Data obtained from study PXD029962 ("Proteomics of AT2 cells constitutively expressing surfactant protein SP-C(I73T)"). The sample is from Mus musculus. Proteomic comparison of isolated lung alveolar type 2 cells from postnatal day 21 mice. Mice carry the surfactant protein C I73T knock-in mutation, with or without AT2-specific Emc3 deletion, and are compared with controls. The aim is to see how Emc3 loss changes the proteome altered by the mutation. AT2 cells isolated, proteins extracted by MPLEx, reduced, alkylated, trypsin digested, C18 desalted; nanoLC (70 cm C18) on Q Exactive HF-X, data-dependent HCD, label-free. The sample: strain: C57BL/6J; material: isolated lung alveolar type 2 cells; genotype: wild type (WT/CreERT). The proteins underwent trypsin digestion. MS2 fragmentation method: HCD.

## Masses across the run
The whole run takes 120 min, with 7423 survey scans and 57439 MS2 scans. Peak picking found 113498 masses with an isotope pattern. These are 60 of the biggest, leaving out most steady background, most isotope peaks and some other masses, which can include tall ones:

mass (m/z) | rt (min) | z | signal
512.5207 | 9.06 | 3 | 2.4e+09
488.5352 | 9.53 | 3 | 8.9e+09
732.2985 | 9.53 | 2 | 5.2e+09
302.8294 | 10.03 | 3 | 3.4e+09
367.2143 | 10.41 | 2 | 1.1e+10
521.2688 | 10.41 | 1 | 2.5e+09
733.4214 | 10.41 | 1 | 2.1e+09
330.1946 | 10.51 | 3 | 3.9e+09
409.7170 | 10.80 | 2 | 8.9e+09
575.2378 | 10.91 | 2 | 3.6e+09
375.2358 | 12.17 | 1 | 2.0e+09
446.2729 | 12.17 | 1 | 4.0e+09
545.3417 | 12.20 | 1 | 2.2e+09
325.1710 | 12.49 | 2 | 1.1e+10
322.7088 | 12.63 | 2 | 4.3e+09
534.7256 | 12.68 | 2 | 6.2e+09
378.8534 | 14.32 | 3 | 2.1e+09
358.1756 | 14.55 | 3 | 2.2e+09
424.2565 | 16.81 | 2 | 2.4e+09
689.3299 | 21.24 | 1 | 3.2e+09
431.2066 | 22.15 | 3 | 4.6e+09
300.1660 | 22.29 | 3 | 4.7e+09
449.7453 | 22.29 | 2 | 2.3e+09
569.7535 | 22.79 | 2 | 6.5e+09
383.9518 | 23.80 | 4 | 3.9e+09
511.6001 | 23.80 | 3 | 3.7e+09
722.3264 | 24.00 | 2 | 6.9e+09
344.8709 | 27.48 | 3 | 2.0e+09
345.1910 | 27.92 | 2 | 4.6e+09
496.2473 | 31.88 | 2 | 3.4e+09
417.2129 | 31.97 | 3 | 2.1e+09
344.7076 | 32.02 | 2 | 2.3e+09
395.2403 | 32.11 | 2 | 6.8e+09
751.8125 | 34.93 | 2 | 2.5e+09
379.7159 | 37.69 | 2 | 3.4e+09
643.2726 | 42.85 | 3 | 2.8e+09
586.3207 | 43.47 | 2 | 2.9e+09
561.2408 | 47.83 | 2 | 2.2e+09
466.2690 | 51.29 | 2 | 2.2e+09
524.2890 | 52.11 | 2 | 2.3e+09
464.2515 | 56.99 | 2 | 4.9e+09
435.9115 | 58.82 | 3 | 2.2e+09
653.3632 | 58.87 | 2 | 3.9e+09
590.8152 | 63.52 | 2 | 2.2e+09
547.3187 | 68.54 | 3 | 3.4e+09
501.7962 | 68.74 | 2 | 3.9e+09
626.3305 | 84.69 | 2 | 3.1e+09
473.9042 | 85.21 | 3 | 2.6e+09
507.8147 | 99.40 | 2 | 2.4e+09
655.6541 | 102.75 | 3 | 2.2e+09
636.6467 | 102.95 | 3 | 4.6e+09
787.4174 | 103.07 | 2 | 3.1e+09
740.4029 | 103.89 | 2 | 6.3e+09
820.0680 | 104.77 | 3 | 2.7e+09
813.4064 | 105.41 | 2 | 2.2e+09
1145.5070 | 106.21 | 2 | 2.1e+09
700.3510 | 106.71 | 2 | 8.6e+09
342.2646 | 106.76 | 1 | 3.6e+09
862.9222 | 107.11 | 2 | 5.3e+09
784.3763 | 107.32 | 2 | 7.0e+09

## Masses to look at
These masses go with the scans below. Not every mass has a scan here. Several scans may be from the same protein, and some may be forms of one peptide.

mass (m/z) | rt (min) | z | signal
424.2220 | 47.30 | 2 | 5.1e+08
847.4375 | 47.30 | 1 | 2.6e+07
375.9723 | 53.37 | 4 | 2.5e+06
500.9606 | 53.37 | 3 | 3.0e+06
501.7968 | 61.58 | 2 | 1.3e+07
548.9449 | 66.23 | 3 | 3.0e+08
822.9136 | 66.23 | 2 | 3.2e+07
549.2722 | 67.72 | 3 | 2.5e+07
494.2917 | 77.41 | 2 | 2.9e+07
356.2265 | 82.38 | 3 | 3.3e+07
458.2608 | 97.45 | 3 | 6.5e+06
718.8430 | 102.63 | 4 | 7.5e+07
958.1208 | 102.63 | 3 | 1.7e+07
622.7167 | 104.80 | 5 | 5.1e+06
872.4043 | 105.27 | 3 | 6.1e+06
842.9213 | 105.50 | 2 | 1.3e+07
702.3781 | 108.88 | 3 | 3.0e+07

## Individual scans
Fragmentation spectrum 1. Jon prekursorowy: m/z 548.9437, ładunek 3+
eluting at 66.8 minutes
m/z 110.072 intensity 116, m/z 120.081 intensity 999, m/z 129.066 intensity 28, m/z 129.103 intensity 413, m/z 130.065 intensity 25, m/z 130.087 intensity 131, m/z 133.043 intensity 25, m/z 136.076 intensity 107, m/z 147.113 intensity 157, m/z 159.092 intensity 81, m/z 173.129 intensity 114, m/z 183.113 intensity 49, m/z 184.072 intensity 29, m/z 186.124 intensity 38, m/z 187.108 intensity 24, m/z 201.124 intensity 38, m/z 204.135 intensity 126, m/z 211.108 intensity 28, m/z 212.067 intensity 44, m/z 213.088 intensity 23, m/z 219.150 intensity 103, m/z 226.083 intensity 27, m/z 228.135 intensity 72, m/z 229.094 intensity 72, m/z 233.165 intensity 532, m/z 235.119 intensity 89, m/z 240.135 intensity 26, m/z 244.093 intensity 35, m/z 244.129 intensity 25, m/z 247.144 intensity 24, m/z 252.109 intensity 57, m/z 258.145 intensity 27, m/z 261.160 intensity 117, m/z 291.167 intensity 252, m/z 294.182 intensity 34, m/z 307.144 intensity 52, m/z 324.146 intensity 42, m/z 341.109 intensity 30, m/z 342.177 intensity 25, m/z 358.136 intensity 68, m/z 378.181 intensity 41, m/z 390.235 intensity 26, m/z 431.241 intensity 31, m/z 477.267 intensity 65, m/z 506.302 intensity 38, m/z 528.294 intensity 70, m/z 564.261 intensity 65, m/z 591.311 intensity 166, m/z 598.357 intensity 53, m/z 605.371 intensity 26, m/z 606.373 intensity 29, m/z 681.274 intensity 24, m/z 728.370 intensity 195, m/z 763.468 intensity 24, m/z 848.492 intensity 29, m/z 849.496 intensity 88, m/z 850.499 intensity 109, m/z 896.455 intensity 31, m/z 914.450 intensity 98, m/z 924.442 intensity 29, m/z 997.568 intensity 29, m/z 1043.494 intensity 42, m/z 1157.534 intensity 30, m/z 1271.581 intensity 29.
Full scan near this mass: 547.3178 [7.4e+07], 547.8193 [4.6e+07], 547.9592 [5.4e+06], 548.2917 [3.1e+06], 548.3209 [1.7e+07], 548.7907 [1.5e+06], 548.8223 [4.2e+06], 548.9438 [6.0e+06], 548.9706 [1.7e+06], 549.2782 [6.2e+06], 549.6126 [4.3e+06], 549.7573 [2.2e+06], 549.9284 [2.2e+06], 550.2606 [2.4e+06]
Ions assigned:
  120.081 imm(F)
  233.165 a2
  129.103 y1-H2O
  291.167 y3
  728.370 y7
  591.311 y6
  147.113 y1
  130.087 y1-NH3
  204.135 y2
  261.160 b2
  110.072 imm(H)
  914.450 y8
  159.092 imm(W)
  229.094 int(NN)
  228.135 int(IN)
  358.136 int(NNE)
  477.267 y5
  252.109 int(HN)
  1043.494 y9
  324.146 int(WH)
  186.124 y2-H2O
  244.093 int(NE)
  1157.534 y10
  1271.581 y11
  226.083 int(NE-H2O)
  390.235 y4
  342.177 int(INN)
  244.129 int(VSG)
  187.108 y2-NH3
Best candidate: IFINNEWHNSVSGK
Reliability: 99%
Alternatives: -

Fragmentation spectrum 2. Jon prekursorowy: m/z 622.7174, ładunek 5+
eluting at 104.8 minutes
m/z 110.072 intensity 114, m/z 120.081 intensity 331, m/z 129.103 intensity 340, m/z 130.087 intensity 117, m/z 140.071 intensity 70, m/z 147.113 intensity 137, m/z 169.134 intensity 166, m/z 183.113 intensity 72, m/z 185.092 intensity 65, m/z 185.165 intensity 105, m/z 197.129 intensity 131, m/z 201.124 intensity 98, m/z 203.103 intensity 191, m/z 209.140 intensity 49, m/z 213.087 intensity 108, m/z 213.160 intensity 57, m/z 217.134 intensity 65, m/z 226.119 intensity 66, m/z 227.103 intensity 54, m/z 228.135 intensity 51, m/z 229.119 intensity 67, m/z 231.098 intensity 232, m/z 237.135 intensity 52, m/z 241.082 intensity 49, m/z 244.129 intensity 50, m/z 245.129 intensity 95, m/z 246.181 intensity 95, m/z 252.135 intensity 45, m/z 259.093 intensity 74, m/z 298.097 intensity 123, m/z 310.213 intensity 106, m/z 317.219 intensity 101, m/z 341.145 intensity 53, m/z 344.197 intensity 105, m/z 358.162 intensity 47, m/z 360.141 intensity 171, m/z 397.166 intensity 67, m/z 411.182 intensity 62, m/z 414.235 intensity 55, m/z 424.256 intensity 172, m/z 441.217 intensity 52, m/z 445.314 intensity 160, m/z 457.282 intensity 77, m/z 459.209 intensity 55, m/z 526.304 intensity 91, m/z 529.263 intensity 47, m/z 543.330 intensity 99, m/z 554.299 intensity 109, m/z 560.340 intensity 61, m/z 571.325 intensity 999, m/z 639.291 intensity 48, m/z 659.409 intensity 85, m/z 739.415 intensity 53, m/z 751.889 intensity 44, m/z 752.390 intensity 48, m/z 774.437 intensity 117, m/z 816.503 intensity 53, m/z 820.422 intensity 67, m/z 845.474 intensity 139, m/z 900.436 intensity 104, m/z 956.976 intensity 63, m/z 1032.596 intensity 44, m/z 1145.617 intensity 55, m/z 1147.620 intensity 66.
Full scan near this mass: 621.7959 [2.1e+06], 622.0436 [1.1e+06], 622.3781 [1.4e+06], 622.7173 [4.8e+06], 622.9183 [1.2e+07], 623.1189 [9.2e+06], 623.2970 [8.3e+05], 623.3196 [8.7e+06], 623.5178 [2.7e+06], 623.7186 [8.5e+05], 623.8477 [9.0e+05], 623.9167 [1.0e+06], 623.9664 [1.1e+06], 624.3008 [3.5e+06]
Ions assigned:
  571.325 b5
  129.103 y1-H2O
  120.081 imm(F)
  231.098 int(TE)
  203.103 int(TE-CO)
  424.256 int(PVLN)
  360.141 int(TEE)
  169.134 int(PV-CO)
  445.314 y4
  845.474 y8
  147.113 y1
  197.129 int(PV)
  298.097 int(C(cam)H)
  774.437 y7
  130.087 y1-NH3
  110.072 imm(H)
  554.299 b5-NH3
  213.087 int(TE-H2O)
  310.213 int(PVL)
  185.165 int(VL-CO)
  344.197 b3
  900.436 y16(2+)
  317.219 y3
  543.330 a5
  201.124 int(EV-CO)
  245.129 b2
  246.181 y2
  659.409 y6
  457.282 b4
  259.093 int(EE)
  397.166 int(C(cam)HV)
  229.119 int(EV)
  820.422 y15(2+)
  217.134 a2
  956.976 y17(2+)
  411.182 int(IC(cam)H)
  560.340 y5
  213.160 int(VL)
  1145.617 y11
  459.209 int(TEEV)
  414.235 y8-H2O(2+)
  739.415 b7
  237.135 int(HV)
  228.135 int(LN)
  244.129 int(DK)
  241.082 int(EE-H2O)
  209.140 int(HV-CO)
  752.390 y14(2+) 13C
  358.162 int(EEV)
  751.889 y14(2+)
Best candidate: FPVLNPATEEVIC(cam)HVEEGDKADVDKAVK
Reliability: 99%
Alternatives: -

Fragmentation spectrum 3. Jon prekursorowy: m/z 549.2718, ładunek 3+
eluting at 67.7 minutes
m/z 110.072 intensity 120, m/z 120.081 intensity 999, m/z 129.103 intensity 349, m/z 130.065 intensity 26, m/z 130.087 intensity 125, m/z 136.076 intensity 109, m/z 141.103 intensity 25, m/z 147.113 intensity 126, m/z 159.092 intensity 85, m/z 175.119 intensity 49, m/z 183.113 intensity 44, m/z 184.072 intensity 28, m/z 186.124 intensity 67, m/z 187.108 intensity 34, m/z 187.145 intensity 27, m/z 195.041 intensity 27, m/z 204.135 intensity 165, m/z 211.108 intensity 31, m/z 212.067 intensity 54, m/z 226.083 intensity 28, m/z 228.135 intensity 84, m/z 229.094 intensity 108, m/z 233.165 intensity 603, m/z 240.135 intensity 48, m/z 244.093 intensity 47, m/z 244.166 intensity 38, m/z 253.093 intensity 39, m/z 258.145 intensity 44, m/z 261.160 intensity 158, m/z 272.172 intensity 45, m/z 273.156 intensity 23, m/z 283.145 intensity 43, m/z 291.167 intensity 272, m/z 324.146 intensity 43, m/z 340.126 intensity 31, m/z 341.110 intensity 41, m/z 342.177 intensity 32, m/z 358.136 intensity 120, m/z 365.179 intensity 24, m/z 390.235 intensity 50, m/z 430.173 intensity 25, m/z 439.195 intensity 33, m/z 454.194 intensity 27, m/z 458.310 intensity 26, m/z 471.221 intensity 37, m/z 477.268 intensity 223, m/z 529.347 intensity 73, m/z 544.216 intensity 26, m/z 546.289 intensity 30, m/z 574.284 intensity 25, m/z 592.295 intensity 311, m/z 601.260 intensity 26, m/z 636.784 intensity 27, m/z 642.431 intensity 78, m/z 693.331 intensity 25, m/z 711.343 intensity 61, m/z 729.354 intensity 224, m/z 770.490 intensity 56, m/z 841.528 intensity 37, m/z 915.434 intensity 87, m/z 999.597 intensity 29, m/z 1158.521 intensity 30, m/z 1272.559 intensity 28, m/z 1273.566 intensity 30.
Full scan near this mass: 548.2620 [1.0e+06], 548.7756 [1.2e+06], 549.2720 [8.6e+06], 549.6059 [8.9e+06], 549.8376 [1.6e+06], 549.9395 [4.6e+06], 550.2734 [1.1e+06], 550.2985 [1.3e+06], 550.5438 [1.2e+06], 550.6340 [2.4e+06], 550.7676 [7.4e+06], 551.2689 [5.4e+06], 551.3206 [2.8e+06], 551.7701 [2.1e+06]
Against scan 1, the neutral mass is about 0.98 Da heavier. The peaks in common include scan 1's b2, y1, y2, y3, y4 and y5. Shifted by that mass: scan 1's y6 to 592.295, y7 to 729.354, y8 to 915.434, y10 to 1158.521, y11 to 1272.559.
Ions assigned:
  120.081 imm(F)
  233.165 a2
  129.103 y1-H2O
  592.295 y6
  291.167 y3
  729.354 y7
  477.268 y5
  204.135 y2
  261.160 b2
  147.113 y1
  130.087 y1-NH3
  358.136 int(NNE)
  110.072 imm(H)
  229.094 int(NN)
  915.434 y8
  159.092 imm(W)
  228.135 int(IN)
  186.124 y2-H2O
  711.343 y7-H2O
  390.235 y4
  244.093 int(NE)
  324.146 int(WH)
  253.093 int(HN(deam))
  471.221 int(INNE)
  187.108 y2-NH3
  439.195 int(HN(deam)SV)
  342.177 int(INN)
  340.126 int(HN(deam)S)
  1273.566 y11 13C
  1158.521 y10
  1272.559 y11
  226.083 int(NE-H2O)
  636.784 y11(2+)
  544.216 int(NNEW)
  574.284 y6-H2O
  430.173 int(NEW)
  693.331 y12(2+)
  365.179 y7(2+)
  273.156 y3-H2O
Best candidate: IFINNEWHN(deam)SVSGK
Reliability: 99%
Alternatives: -

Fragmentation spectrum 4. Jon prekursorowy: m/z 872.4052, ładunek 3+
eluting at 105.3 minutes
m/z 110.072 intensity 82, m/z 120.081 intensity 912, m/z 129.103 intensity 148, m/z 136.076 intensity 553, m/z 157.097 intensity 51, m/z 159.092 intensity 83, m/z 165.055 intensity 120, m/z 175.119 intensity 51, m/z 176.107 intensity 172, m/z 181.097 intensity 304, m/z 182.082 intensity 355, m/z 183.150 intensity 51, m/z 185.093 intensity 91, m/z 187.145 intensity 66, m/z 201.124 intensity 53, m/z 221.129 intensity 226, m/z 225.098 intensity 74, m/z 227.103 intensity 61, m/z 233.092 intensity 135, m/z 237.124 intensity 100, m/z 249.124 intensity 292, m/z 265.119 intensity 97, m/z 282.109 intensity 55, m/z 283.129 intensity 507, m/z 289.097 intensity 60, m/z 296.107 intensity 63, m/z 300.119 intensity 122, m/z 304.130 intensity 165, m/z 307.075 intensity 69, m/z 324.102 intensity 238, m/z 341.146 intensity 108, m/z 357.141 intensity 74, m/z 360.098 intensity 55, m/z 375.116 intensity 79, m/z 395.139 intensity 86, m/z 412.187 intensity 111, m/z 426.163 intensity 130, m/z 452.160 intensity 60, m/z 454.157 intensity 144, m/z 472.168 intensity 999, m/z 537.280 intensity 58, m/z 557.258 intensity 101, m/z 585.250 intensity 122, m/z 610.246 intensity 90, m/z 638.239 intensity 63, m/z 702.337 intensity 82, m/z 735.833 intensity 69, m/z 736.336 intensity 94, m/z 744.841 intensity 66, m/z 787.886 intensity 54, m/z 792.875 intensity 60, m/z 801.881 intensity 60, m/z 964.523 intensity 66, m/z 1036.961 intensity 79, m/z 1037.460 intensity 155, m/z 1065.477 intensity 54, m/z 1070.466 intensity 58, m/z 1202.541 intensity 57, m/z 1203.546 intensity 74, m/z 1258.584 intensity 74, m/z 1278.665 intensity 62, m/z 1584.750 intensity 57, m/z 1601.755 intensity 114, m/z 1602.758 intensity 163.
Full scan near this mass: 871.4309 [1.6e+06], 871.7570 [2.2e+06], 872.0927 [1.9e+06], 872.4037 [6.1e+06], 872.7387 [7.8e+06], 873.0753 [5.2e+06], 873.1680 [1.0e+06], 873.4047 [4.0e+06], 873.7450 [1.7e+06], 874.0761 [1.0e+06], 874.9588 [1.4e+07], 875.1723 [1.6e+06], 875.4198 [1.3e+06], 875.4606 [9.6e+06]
Ions assigned:
  472.168 int(PSDGD)
  120.081 imm(F)
  136.076 imm(Y)
  283.129 y2
  182.082 y1
  249.124 int(FT)
  324.102 b2
  221.129 int(FT-CO)
  1602.758 b14 13C
  1037.460 b19(2+) 13C
  300.119 int(PSD)
  585.250 int(PSDGDI)
  1601.755 b14
  412.187 y3-H2O
  265.119 y2-H2O
  736.336 b13-H2O(2+) 13C
  185.093 int(PS)
  610.246 a5
  395.139 b3
  159.092 imm(W)
  110.072 imm(H)
  375.116 int(SDGD)
  1036.961 b19(2+)
  357.141 int(PSDG)
  1203.546 b10 13C
  735.833 b13-H2O(2+)
  744.841 b13(2+)
  638.239 b5
  296.107 a2
  792.875 b14-NH3(2+)
  289.097 int(C(cam)AG)
  452.160 b4
  1202.541 b10
  282.109 int(PSD-H2O)
  1065.477 b9
  157.097 int(PS-CO)
Best candidate: YC(cam)AGWADKIHGQTIPSDGDIFTY
Reliability: 99%
Alternatives: -

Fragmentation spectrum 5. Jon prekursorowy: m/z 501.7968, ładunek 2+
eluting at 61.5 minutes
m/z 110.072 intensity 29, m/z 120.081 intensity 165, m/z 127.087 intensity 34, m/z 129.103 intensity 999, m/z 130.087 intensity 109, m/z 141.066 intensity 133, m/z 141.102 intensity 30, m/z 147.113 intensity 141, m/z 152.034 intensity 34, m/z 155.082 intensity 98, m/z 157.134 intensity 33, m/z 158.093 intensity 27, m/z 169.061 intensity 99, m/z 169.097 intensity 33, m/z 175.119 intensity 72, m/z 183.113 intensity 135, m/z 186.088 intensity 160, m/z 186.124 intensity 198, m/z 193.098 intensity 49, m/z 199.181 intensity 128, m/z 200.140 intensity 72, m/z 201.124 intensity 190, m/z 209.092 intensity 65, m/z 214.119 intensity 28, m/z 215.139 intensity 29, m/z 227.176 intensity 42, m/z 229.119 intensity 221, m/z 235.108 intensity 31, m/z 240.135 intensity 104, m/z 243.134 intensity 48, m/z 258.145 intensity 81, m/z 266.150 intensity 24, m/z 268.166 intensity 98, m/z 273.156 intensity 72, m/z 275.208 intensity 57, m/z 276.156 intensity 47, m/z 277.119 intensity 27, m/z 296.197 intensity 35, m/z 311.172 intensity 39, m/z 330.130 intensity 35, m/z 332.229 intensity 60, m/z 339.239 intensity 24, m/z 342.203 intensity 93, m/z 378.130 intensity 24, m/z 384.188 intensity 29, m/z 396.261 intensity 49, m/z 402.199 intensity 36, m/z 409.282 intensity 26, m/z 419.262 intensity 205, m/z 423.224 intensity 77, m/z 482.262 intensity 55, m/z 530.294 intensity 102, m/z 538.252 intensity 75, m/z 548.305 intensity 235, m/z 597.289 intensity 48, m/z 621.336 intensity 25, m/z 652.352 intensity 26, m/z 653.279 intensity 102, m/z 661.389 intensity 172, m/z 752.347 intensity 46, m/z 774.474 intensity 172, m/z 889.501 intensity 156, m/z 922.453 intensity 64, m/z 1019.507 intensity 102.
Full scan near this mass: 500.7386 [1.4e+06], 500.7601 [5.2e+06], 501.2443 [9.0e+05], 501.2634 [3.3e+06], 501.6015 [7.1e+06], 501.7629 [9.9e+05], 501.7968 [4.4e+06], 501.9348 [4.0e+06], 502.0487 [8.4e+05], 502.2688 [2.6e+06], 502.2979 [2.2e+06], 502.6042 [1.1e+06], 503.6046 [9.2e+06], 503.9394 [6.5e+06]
Ions assigned:
  129.103 y1-H2O
  548.305 y5
  229.119 b2
  419.262 y4
  201.124 a2
  661.389 y6
  774.474 y7
  889.501 y8
  147.113 y1
  130.087 y1-NH3
  530.294 y5-H2O
  342.203 b3
  273.156 int(SGK)
  332.229 y3
  275.208 y2
  402.199 int(ESGK)
Best candidate: LDLIESGKK
Reliability: 99%
Alternatives: -

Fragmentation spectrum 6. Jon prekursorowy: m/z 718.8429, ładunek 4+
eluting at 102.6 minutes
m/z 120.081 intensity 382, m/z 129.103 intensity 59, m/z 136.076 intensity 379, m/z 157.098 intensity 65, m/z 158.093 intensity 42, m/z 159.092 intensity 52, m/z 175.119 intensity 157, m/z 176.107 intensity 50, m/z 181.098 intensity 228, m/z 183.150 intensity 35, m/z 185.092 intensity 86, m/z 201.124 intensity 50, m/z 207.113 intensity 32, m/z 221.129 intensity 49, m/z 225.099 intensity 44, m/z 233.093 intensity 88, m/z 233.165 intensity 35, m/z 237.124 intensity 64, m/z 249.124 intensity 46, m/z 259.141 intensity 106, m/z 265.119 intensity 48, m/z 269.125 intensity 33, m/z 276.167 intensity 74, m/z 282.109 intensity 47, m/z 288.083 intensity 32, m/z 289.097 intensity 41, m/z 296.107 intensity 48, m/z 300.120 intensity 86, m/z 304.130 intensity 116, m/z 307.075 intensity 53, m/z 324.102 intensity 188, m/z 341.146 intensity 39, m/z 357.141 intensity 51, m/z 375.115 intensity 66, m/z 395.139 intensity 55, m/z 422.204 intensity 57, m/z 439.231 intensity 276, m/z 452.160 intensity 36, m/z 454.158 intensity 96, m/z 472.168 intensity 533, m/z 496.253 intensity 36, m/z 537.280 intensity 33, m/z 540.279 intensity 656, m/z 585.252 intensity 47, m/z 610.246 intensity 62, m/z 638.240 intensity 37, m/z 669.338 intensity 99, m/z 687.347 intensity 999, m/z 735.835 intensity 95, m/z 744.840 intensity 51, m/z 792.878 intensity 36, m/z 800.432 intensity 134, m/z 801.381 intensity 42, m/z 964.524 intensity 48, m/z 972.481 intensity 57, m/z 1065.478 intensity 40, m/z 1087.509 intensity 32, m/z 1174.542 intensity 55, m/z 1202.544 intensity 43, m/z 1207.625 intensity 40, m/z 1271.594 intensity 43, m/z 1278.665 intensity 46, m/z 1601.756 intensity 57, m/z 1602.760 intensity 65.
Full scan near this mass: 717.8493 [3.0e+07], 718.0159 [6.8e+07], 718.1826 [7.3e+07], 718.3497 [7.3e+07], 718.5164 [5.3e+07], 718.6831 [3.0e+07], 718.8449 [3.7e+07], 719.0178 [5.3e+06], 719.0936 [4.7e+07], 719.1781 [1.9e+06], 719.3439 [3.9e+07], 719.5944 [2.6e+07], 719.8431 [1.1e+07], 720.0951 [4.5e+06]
Relative to scan 4, this peptide measures about 257.15 Da heavier. Shared peaks include that scan's b2, b3, b4, b5, b9, b10, b13(2+) and b14. Moved by the same mass: that scan's y1 to 439.231 (y3 here), y2 to 540.279 (y4 here).
Ions assigned:
  687.347 y5
  540.279 y4
  472.168 int(PSDGD)
  120.081 imm(F)
  136.076 imm(Y)
  439.231 y3
  324.102 b2
  175.119 y1
  800.432 y6
  259.141 y2-NH3
  669.338 y5-H2O
  735.835 b13-H2O(2+)
  185.092 int(PS)
  300.120 int(PSD)
  276.167 y2
  375.115 int(SDGD)
  1602.760 b14 13C
  157.098 int(PS-CO)
  237.124 int(TY-CO)
  610.246 a5
  972.481 y8
  1601.756 b14
  422.204 y3-NH3
  395.139 b3
  1174.542 y10
  159.092 imm(W)
  744.840 b13(2+)
  357.141 int(PSDG)
  221.129 int(FT-CO)
  265.119 int(TY)
  296.107 a2
  282.109 int(PSD-H2O)
  585.252 int(PSDGDI)
  249.124 int(FT)
  1202.544 b10
  1271.594 y11
  158.093 y1-NH3
  801.381 b14(2+)
  289.097 int(C(cam)AG)
  1065.478 b9
  638.240 b5
  452.160 b4
  1087.509 y9
  288.083 int(DGD)
Best candidate: YC(cam)AGWADKIHGQTIPSDGDIFTYTR
Reliability: 99%
Alternatives: -

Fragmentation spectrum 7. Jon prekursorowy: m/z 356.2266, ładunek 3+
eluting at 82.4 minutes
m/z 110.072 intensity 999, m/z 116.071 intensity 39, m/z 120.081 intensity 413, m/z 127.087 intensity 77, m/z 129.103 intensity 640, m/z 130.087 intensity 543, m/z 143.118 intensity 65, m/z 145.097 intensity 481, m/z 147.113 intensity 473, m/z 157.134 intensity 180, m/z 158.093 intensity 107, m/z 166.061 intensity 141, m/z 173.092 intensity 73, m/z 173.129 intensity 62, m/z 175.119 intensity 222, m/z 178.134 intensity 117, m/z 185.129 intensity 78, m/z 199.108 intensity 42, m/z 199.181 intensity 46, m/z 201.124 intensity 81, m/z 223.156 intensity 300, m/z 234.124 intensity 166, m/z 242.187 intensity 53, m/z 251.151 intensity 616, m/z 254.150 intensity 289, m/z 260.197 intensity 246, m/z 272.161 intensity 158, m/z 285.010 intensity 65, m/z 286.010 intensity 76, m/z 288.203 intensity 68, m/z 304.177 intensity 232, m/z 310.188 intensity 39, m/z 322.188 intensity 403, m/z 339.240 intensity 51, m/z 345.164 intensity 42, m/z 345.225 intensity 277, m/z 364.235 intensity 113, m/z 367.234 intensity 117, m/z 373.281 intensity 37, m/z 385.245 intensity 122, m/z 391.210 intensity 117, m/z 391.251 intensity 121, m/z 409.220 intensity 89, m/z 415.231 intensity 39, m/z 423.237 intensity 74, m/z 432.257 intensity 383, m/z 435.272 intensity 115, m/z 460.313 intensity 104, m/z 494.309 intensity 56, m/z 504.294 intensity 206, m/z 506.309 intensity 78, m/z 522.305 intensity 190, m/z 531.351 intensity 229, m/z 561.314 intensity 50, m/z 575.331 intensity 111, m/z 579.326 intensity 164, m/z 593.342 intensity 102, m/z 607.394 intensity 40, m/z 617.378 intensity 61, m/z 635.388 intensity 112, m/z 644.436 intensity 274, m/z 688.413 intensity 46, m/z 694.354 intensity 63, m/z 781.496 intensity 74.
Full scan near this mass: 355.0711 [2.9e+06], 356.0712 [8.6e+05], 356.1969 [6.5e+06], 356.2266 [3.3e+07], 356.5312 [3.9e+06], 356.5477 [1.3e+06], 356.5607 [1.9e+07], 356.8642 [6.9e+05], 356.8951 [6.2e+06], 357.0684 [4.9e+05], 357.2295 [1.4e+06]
Ions assigned:
  110.072 imm(H)
  129.103 y1-H2O
  130.087 y1-NH3
  145.097 a2
  147.113 y1
  322.188 int(ALH)
  254.150 int(LAS-H2O)
  644.436 y6
  260.197 y2
  531.351 y5
  272.161 int(LAS)
  385.245 int(LASL)
  391.251 y7(2+)
  435.272 int(ALHL)
  364.235 int(LHL)
  460.313 y4
  409.220 int(HLAS)
  781.496 y7
  423.237 b4
  173.092 b2
  242.187 y2-H2O
  373.281 y3
Best candidate: TALHLASLIK
Reliability: 99%
Alternatives: -

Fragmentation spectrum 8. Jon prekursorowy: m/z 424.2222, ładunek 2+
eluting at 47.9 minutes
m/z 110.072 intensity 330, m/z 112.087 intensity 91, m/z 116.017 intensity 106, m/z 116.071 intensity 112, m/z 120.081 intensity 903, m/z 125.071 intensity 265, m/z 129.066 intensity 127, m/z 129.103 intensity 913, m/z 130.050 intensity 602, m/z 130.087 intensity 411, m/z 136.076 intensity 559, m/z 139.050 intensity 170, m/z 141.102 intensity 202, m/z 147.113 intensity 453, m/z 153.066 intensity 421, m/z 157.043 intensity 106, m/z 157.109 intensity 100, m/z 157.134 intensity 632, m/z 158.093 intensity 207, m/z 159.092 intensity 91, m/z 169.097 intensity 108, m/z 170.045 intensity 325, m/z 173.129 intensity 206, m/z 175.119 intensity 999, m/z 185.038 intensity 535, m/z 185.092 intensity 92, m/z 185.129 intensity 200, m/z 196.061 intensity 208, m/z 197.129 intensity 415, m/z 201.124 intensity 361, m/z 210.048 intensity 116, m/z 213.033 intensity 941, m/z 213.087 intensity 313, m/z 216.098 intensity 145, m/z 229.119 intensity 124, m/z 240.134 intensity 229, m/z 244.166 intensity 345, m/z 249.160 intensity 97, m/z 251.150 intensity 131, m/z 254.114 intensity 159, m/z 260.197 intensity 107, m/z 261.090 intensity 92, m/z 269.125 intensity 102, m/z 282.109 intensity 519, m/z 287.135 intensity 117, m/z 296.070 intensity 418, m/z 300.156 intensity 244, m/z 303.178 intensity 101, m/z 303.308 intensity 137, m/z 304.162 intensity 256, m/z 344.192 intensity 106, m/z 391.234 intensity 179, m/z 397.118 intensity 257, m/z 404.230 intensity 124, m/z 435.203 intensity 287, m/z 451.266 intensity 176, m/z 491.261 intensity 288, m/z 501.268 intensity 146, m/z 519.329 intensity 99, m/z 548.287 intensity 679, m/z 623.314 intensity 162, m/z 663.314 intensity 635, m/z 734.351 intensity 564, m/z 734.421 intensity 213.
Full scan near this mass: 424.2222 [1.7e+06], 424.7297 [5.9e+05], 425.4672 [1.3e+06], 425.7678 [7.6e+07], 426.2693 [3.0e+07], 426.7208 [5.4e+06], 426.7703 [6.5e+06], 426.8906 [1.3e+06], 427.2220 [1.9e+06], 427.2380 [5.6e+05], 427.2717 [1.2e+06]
Ions assigned:
  175.119 y1
  548.287 y4
  663.314 y5
  157.134 a2
  734.351 y6
  435.203 y3
  304.162 y2
  300.156 b3
  158.093 y1-NH3
  185.129 b2
  287.135 y2-NH3
  157.109 y1-H2O
  112.087 imm(R-NH3)
Best candidate: LADLMER
Reliability: 99%
Alternatives: -

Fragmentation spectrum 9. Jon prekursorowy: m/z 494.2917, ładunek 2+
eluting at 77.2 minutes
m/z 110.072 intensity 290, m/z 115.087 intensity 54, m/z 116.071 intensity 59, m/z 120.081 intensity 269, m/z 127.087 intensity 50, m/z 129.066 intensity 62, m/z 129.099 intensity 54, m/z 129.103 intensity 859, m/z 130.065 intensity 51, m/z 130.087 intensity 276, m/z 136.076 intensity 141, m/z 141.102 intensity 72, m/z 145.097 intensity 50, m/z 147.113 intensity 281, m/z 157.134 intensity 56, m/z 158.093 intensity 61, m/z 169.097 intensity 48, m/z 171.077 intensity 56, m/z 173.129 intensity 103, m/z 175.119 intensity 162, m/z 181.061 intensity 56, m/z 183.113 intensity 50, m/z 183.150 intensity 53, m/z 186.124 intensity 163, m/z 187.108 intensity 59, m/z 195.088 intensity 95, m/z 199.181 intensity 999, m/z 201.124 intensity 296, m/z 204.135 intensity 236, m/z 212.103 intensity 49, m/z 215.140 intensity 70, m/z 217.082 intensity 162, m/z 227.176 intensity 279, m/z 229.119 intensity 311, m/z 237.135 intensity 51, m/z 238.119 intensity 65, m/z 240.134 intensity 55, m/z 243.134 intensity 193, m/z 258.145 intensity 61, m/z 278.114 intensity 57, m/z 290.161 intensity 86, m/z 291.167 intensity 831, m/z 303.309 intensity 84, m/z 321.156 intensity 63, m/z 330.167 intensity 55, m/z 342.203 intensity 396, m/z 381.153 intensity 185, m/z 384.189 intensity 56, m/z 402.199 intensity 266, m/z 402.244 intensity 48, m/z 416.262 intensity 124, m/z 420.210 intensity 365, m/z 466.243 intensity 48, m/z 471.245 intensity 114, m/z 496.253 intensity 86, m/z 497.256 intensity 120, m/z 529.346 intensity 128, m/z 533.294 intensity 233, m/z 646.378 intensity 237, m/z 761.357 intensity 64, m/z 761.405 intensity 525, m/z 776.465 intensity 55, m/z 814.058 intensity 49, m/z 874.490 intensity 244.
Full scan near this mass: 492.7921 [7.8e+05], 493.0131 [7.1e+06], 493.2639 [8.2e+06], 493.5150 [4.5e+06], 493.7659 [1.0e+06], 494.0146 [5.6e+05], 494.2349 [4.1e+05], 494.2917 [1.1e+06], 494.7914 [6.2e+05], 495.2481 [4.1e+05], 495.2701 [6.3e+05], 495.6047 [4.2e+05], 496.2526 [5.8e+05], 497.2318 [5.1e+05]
Ions assigned:
  199.181 a2
  129.103 y1-H2O
  291.167 y3
  761.405 y7
  342.203 b3
  420.210 y4
  229.119 int(LD)
  201.124 int(LD-CO)
  147.113 y1
  227.176 b2
  130.087 y1-NH3
  402.199 y4-H2O
  874.490 y8
  646.378 y6
  204.135 y2
  533.294 y5
  243.134 int(IE)
  186.124 y2-H2O
  217.082 int(ES)
  471.245 int(DLIE)
  215.140 int(IE-CO)
  258.145 y5-H2O(2+)
  187.108 y2-NH3
  330.167 int(IES)
Best candidate: ILDLIESGK
Reliability: 99%
Alternatives: -

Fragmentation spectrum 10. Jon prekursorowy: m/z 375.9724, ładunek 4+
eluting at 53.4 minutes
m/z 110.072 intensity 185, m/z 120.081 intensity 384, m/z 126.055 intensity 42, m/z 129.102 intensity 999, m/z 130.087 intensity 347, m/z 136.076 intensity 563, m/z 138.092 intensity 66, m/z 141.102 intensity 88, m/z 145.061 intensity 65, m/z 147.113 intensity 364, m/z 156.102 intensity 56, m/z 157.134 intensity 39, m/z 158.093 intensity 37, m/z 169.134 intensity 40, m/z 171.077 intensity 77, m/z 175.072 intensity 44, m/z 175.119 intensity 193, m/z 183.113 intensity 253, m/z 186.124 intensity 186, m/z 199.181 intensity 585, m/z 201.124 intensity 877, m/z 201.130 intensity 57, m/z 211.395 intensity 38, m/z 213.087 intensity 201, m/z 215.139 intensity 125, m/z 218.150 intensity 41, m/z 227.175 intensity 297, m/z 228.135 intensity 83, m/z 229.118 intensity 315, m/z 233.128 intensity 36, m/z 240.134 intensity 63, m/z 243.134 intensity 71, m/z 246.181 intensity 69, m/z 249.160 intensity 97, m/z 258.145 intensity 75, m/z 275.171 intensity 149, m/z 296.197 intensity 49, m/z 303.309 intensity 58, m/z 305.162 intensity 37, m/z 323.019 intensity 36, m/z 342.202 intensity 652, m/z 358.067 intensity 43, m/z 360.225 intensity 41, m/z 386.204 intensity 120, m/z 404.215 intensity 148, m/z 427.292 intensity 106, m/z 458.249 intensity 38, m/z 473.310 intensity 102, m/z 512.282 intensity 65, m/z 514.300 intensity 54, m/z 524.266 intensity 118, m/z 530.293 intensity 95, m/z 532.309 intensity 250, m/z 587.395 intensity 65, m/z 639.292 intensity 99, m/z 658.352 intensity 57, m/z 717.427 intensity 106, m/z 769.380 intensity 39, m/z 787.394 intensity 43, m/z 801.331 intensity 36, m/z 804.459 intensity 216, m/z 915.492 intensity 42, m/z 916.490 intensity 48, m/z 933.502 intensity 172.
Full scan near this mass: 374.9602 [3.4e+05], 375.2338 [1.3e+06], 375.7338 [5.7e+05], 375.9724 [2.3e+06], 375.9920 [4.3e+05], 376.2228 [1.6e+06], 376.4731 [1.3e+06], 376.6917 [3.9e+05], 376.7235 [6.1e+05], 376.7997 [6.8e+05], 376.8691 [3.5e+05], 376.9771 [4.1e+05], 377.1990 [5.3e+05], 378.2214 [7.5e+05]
Compared with scan 9, this peptide measures about 513.29 Da heavier. The peaks in common include scan 9's b2, b3 and y1. Shifted by that mass: scan 9's y2 to 717.427 (y7 here), y3 to 804.459 (y8 here), y4 to 933.502 (y9 here).
Ions assigned:
  129.102 y1-H2O
  201.124 y2-NH3
  342.202 b3
  199.181 a2
  147.113 y1
  130.087 y1-NH3
  229.118 int(LD)
  227.175 b2
  532.309 y5
  804.459 y8
  186.124 int(GK)
  933.502 y9
  275.171 y3
  404.215 y4
  215.139 int(IE-CO)
  386.204 y4-H2O
  717.427 y7
  258.145 y3-NH3
  243.134 int(IE)
  138.092 y3(2+)
  145.061 int(SG)
  514.300 y5-H2O
  916.490 y9-H2O 13C
  915.492 y9-H2O
  218.150 y2
  458.249 y9-H2O(2+)
Best candidate: ILDLIESGKKEGAK
Reliability: 99%
Alternatives: -

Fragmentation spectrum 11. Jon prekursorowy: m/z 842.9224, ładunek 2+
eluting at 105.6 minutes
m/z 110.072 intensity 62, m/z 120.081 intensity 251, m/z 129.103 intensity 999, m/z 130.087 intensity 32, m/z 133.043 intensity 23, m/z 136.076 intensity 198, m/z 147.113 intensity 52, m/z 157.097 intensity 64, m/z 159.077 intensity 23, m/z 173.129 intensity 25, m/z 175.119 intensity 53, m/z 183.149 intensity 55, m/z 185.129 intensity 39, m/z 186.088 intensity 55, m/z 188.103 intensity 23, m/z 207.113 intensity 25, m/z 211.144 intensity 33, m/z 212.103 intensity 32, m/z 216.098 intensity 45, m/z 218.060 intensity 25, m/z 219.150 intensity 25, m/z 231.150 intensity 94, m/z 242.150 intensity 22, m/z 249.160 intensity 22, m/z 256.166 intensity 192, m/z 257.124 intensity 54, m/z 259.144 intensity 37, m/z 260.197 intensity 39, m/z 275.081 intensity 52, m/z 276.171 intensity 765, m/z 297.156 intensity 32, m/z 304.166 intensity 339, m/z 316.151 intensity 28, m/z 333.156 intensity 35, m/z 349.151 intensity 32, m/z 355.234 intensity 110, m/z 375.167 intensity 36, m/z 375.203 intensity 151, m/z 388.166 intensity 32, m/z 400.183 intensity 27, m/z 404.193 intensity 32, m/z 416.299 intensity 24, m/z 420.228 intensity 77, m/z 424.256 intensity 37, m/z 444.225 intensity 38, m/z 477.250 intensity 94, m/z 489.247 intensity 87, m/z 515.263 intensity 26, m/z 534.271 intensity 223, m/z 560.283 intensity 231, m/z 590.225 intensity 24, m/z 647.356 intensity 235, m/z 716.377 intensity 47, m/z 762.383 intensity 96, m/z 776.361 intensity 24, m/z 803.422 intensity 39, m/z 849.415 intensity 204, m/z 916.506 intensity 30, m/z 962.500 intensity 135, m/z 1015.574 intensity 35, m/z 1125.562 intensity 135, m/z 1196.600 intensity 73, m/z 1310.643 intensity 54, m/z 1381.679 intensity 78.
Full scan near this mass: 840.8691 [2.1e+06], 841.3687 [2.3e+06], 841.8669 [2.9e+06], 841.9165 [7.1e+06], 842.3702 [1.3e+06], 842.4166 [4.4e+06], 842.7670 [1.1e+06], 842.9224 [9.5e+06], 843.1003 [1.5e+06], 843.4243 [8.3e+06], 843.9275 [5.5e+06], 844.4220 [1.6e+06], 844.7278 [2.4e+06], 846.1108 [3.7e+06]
Ions assigned:
  129.103 a1
  276.171 a2
  304.166 b2
  120.081 imm(F)
  647.356 y6
  560.283 b5
  534.271 y5
  849.415 y8
  136.076 imm(Y)
  375.203 b3
  1125.562 y10
  962.500 y9
  762.383 y7
  477.250 y4
  489.247 b4
  1381.679 y13
  420.228 y3
  1196.600 y11
  157.097 b1
  186.088 int(AN)
  1310.643 y12
  257.124 int(ANA)
  275.081 int(GGC(cam))
  147.113 y1
  260.197 y2
  333.156 int(FAN)
  349.151 int(NAY)
  404.193 int(FANA)
  130.087 y1-NH3
  388.166 int(LGGC(cam))
  316.151 int(LSD)
  218.060 int(GC(cam))
  133.043 imm(C(cam))
Best candidate: (cam)-VFANAYLSDLGGC(cam)IK
Reliability: 90%
Alternatives: -

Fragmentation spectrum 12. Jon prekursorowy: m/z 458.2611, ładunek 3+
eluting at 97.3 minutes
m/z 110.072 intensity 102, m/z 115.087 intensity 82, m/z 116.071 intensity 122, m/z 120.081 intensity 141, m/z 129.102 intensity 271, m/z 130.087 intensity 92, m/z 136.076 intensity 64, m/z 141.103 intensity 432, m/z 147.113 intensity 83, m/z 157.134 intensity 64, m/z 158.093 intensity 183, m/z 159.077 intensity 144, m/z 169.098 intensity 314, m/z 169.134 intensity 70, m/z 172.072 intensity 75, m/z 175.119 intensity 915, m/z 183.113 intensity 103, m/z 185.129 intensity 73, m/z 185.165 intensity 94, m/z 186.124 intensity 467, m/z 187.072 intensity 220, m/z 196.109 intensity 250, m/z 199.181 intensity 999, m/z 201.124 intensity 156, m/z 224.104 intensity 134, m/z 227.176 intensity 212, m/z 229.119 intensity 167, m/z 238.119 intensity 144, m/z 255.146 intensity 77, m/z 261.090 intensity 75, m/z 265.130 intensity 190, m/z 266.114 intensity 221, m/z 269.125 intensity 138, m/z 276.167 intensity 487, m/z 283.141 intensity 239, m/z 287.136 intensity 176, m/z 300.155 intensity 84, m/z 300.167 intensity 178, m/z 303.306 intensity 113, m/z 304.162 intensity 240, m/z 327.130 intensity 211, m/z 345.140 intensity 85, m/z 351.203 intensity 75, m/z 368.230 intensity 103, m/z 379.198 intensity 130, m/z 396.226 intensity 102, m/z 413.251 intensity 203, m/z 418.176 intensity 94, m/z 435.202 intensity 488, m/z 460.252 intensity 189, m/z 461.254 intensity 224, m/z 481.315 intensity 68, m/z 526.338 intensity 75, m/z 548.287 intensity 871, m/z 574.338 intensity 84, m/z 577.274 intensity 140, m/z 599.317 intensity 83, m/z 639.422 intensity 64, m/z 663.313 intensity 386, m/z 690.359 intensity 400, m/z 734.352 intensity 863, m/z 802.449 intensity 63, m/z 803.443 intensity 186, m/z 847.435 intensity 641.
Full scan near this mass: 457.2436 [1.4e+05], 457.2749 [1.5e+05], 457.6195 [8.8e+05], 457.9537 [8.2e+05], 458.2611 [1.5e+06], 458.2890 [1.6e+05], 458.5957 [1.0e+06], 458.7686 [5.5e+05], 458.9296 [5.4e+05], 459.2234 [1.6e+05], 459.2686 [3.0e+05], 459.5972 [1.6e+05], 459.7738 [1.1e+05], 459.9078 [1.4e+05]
Compared with scan 8, this peptide measures about 525.33 Da heavier. Recurring here: scan 8's y1, y2, y3, y4, y5 and y6.
Ions assigned:
  199.181 a2
  175.119 y1
  548.287 y4
  734.352 y6
  847.435 y7
  435.202 y3
  663.313 y5
  304.162 y2
  187.072 int(AD)
  227.176 b2
  413.251 int(LNK(cam))
  158.093 y1-NH3
  300.167 int(NK(cam))
  287.136 y2-NH3
  229.119 int(DL)
  201.124 int(DL-CO)
  159.077 int(AD-CO)
  418.176 y3-NH3
  300.155 int(LAD)
  526.338 b4
  261.090 int(ME)
  185.129 int(LA)
  639.422 b5
  157.134 int(LA-CO)
Best candidate: LLNK(cam)LADLMER
Reliability: 60%
Alternatives: (cam)-LLNKLADLMER (10%)
The doubt is over which residue is modified.

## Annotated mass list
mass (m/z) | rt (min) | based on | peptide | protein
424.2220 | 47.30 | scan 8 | LADLMER | Aldh1a1 (or a close relative)
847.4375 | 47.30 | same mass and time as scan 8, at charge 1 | LADLMER | Aldh1a1 (or a close relative)
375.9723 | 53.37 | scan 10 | ILDLIESGKKEGAK | Aldh1a1
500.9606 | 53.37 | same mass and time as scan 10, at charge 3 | ILDLIESGKKEGAK | Aldh1a1
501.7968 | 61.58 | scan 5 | LDLIESGKK | Aldh1a1
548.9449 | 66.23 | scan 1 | IFINNEWHNSVSGK | Aldh1a1
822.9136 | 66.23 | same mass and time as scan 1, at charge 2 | IFINNEWHNSVSGK | Aldh1a1
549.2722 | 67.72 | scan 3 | IFINNEWHN(deam)SVSGK | Aldh1a1
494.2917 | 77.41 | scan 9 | ILDLIESGK | Aldh1a1
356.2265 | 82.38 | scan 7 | TALHLASLIK | Aldh1a1
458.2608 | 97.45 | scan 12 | LLNK(cam)LADLMER (uncertain) | Aldh1a1 (or a close relative), if the peptide is right
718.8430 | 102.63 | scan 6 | YC(cam)AGWADKIHGQTIPSDGDIFTYTR | Aldh1a1
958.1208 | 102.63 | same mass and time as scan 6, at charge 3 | YC(cam)AGWADKIHGQTIPSDGDIFTYTR | Aldh1a1
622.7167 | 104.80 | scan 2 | FPVLNPATEEVIC(cam)HVEEGDKADVDKAVK | Aldh1a1 (or a close relative)
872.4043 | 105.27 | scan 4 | YC(cam)AGWADKIHGQTIPSDGDIFTY | Aldh1a1
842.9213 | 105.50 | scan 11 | (cam)-VFANAYLSDLGGC(cam)IK | Aldh1a1
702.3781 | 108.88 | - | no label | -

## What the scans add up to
- Scans 1, 2, 3, 4, 5, 6, 7, 8, 9, 10 and 11: 10 peptides of Aldehyde dehydrogenase 1A1 (Aldh1a1, P24549). These scans cover residues 23-36, 38-65, 92-98, 114-128, 132-156, 201-210 and 354-367 of its 501 residues. 2 of the peptides could also come from a close relative. Scan 12 may belong here too.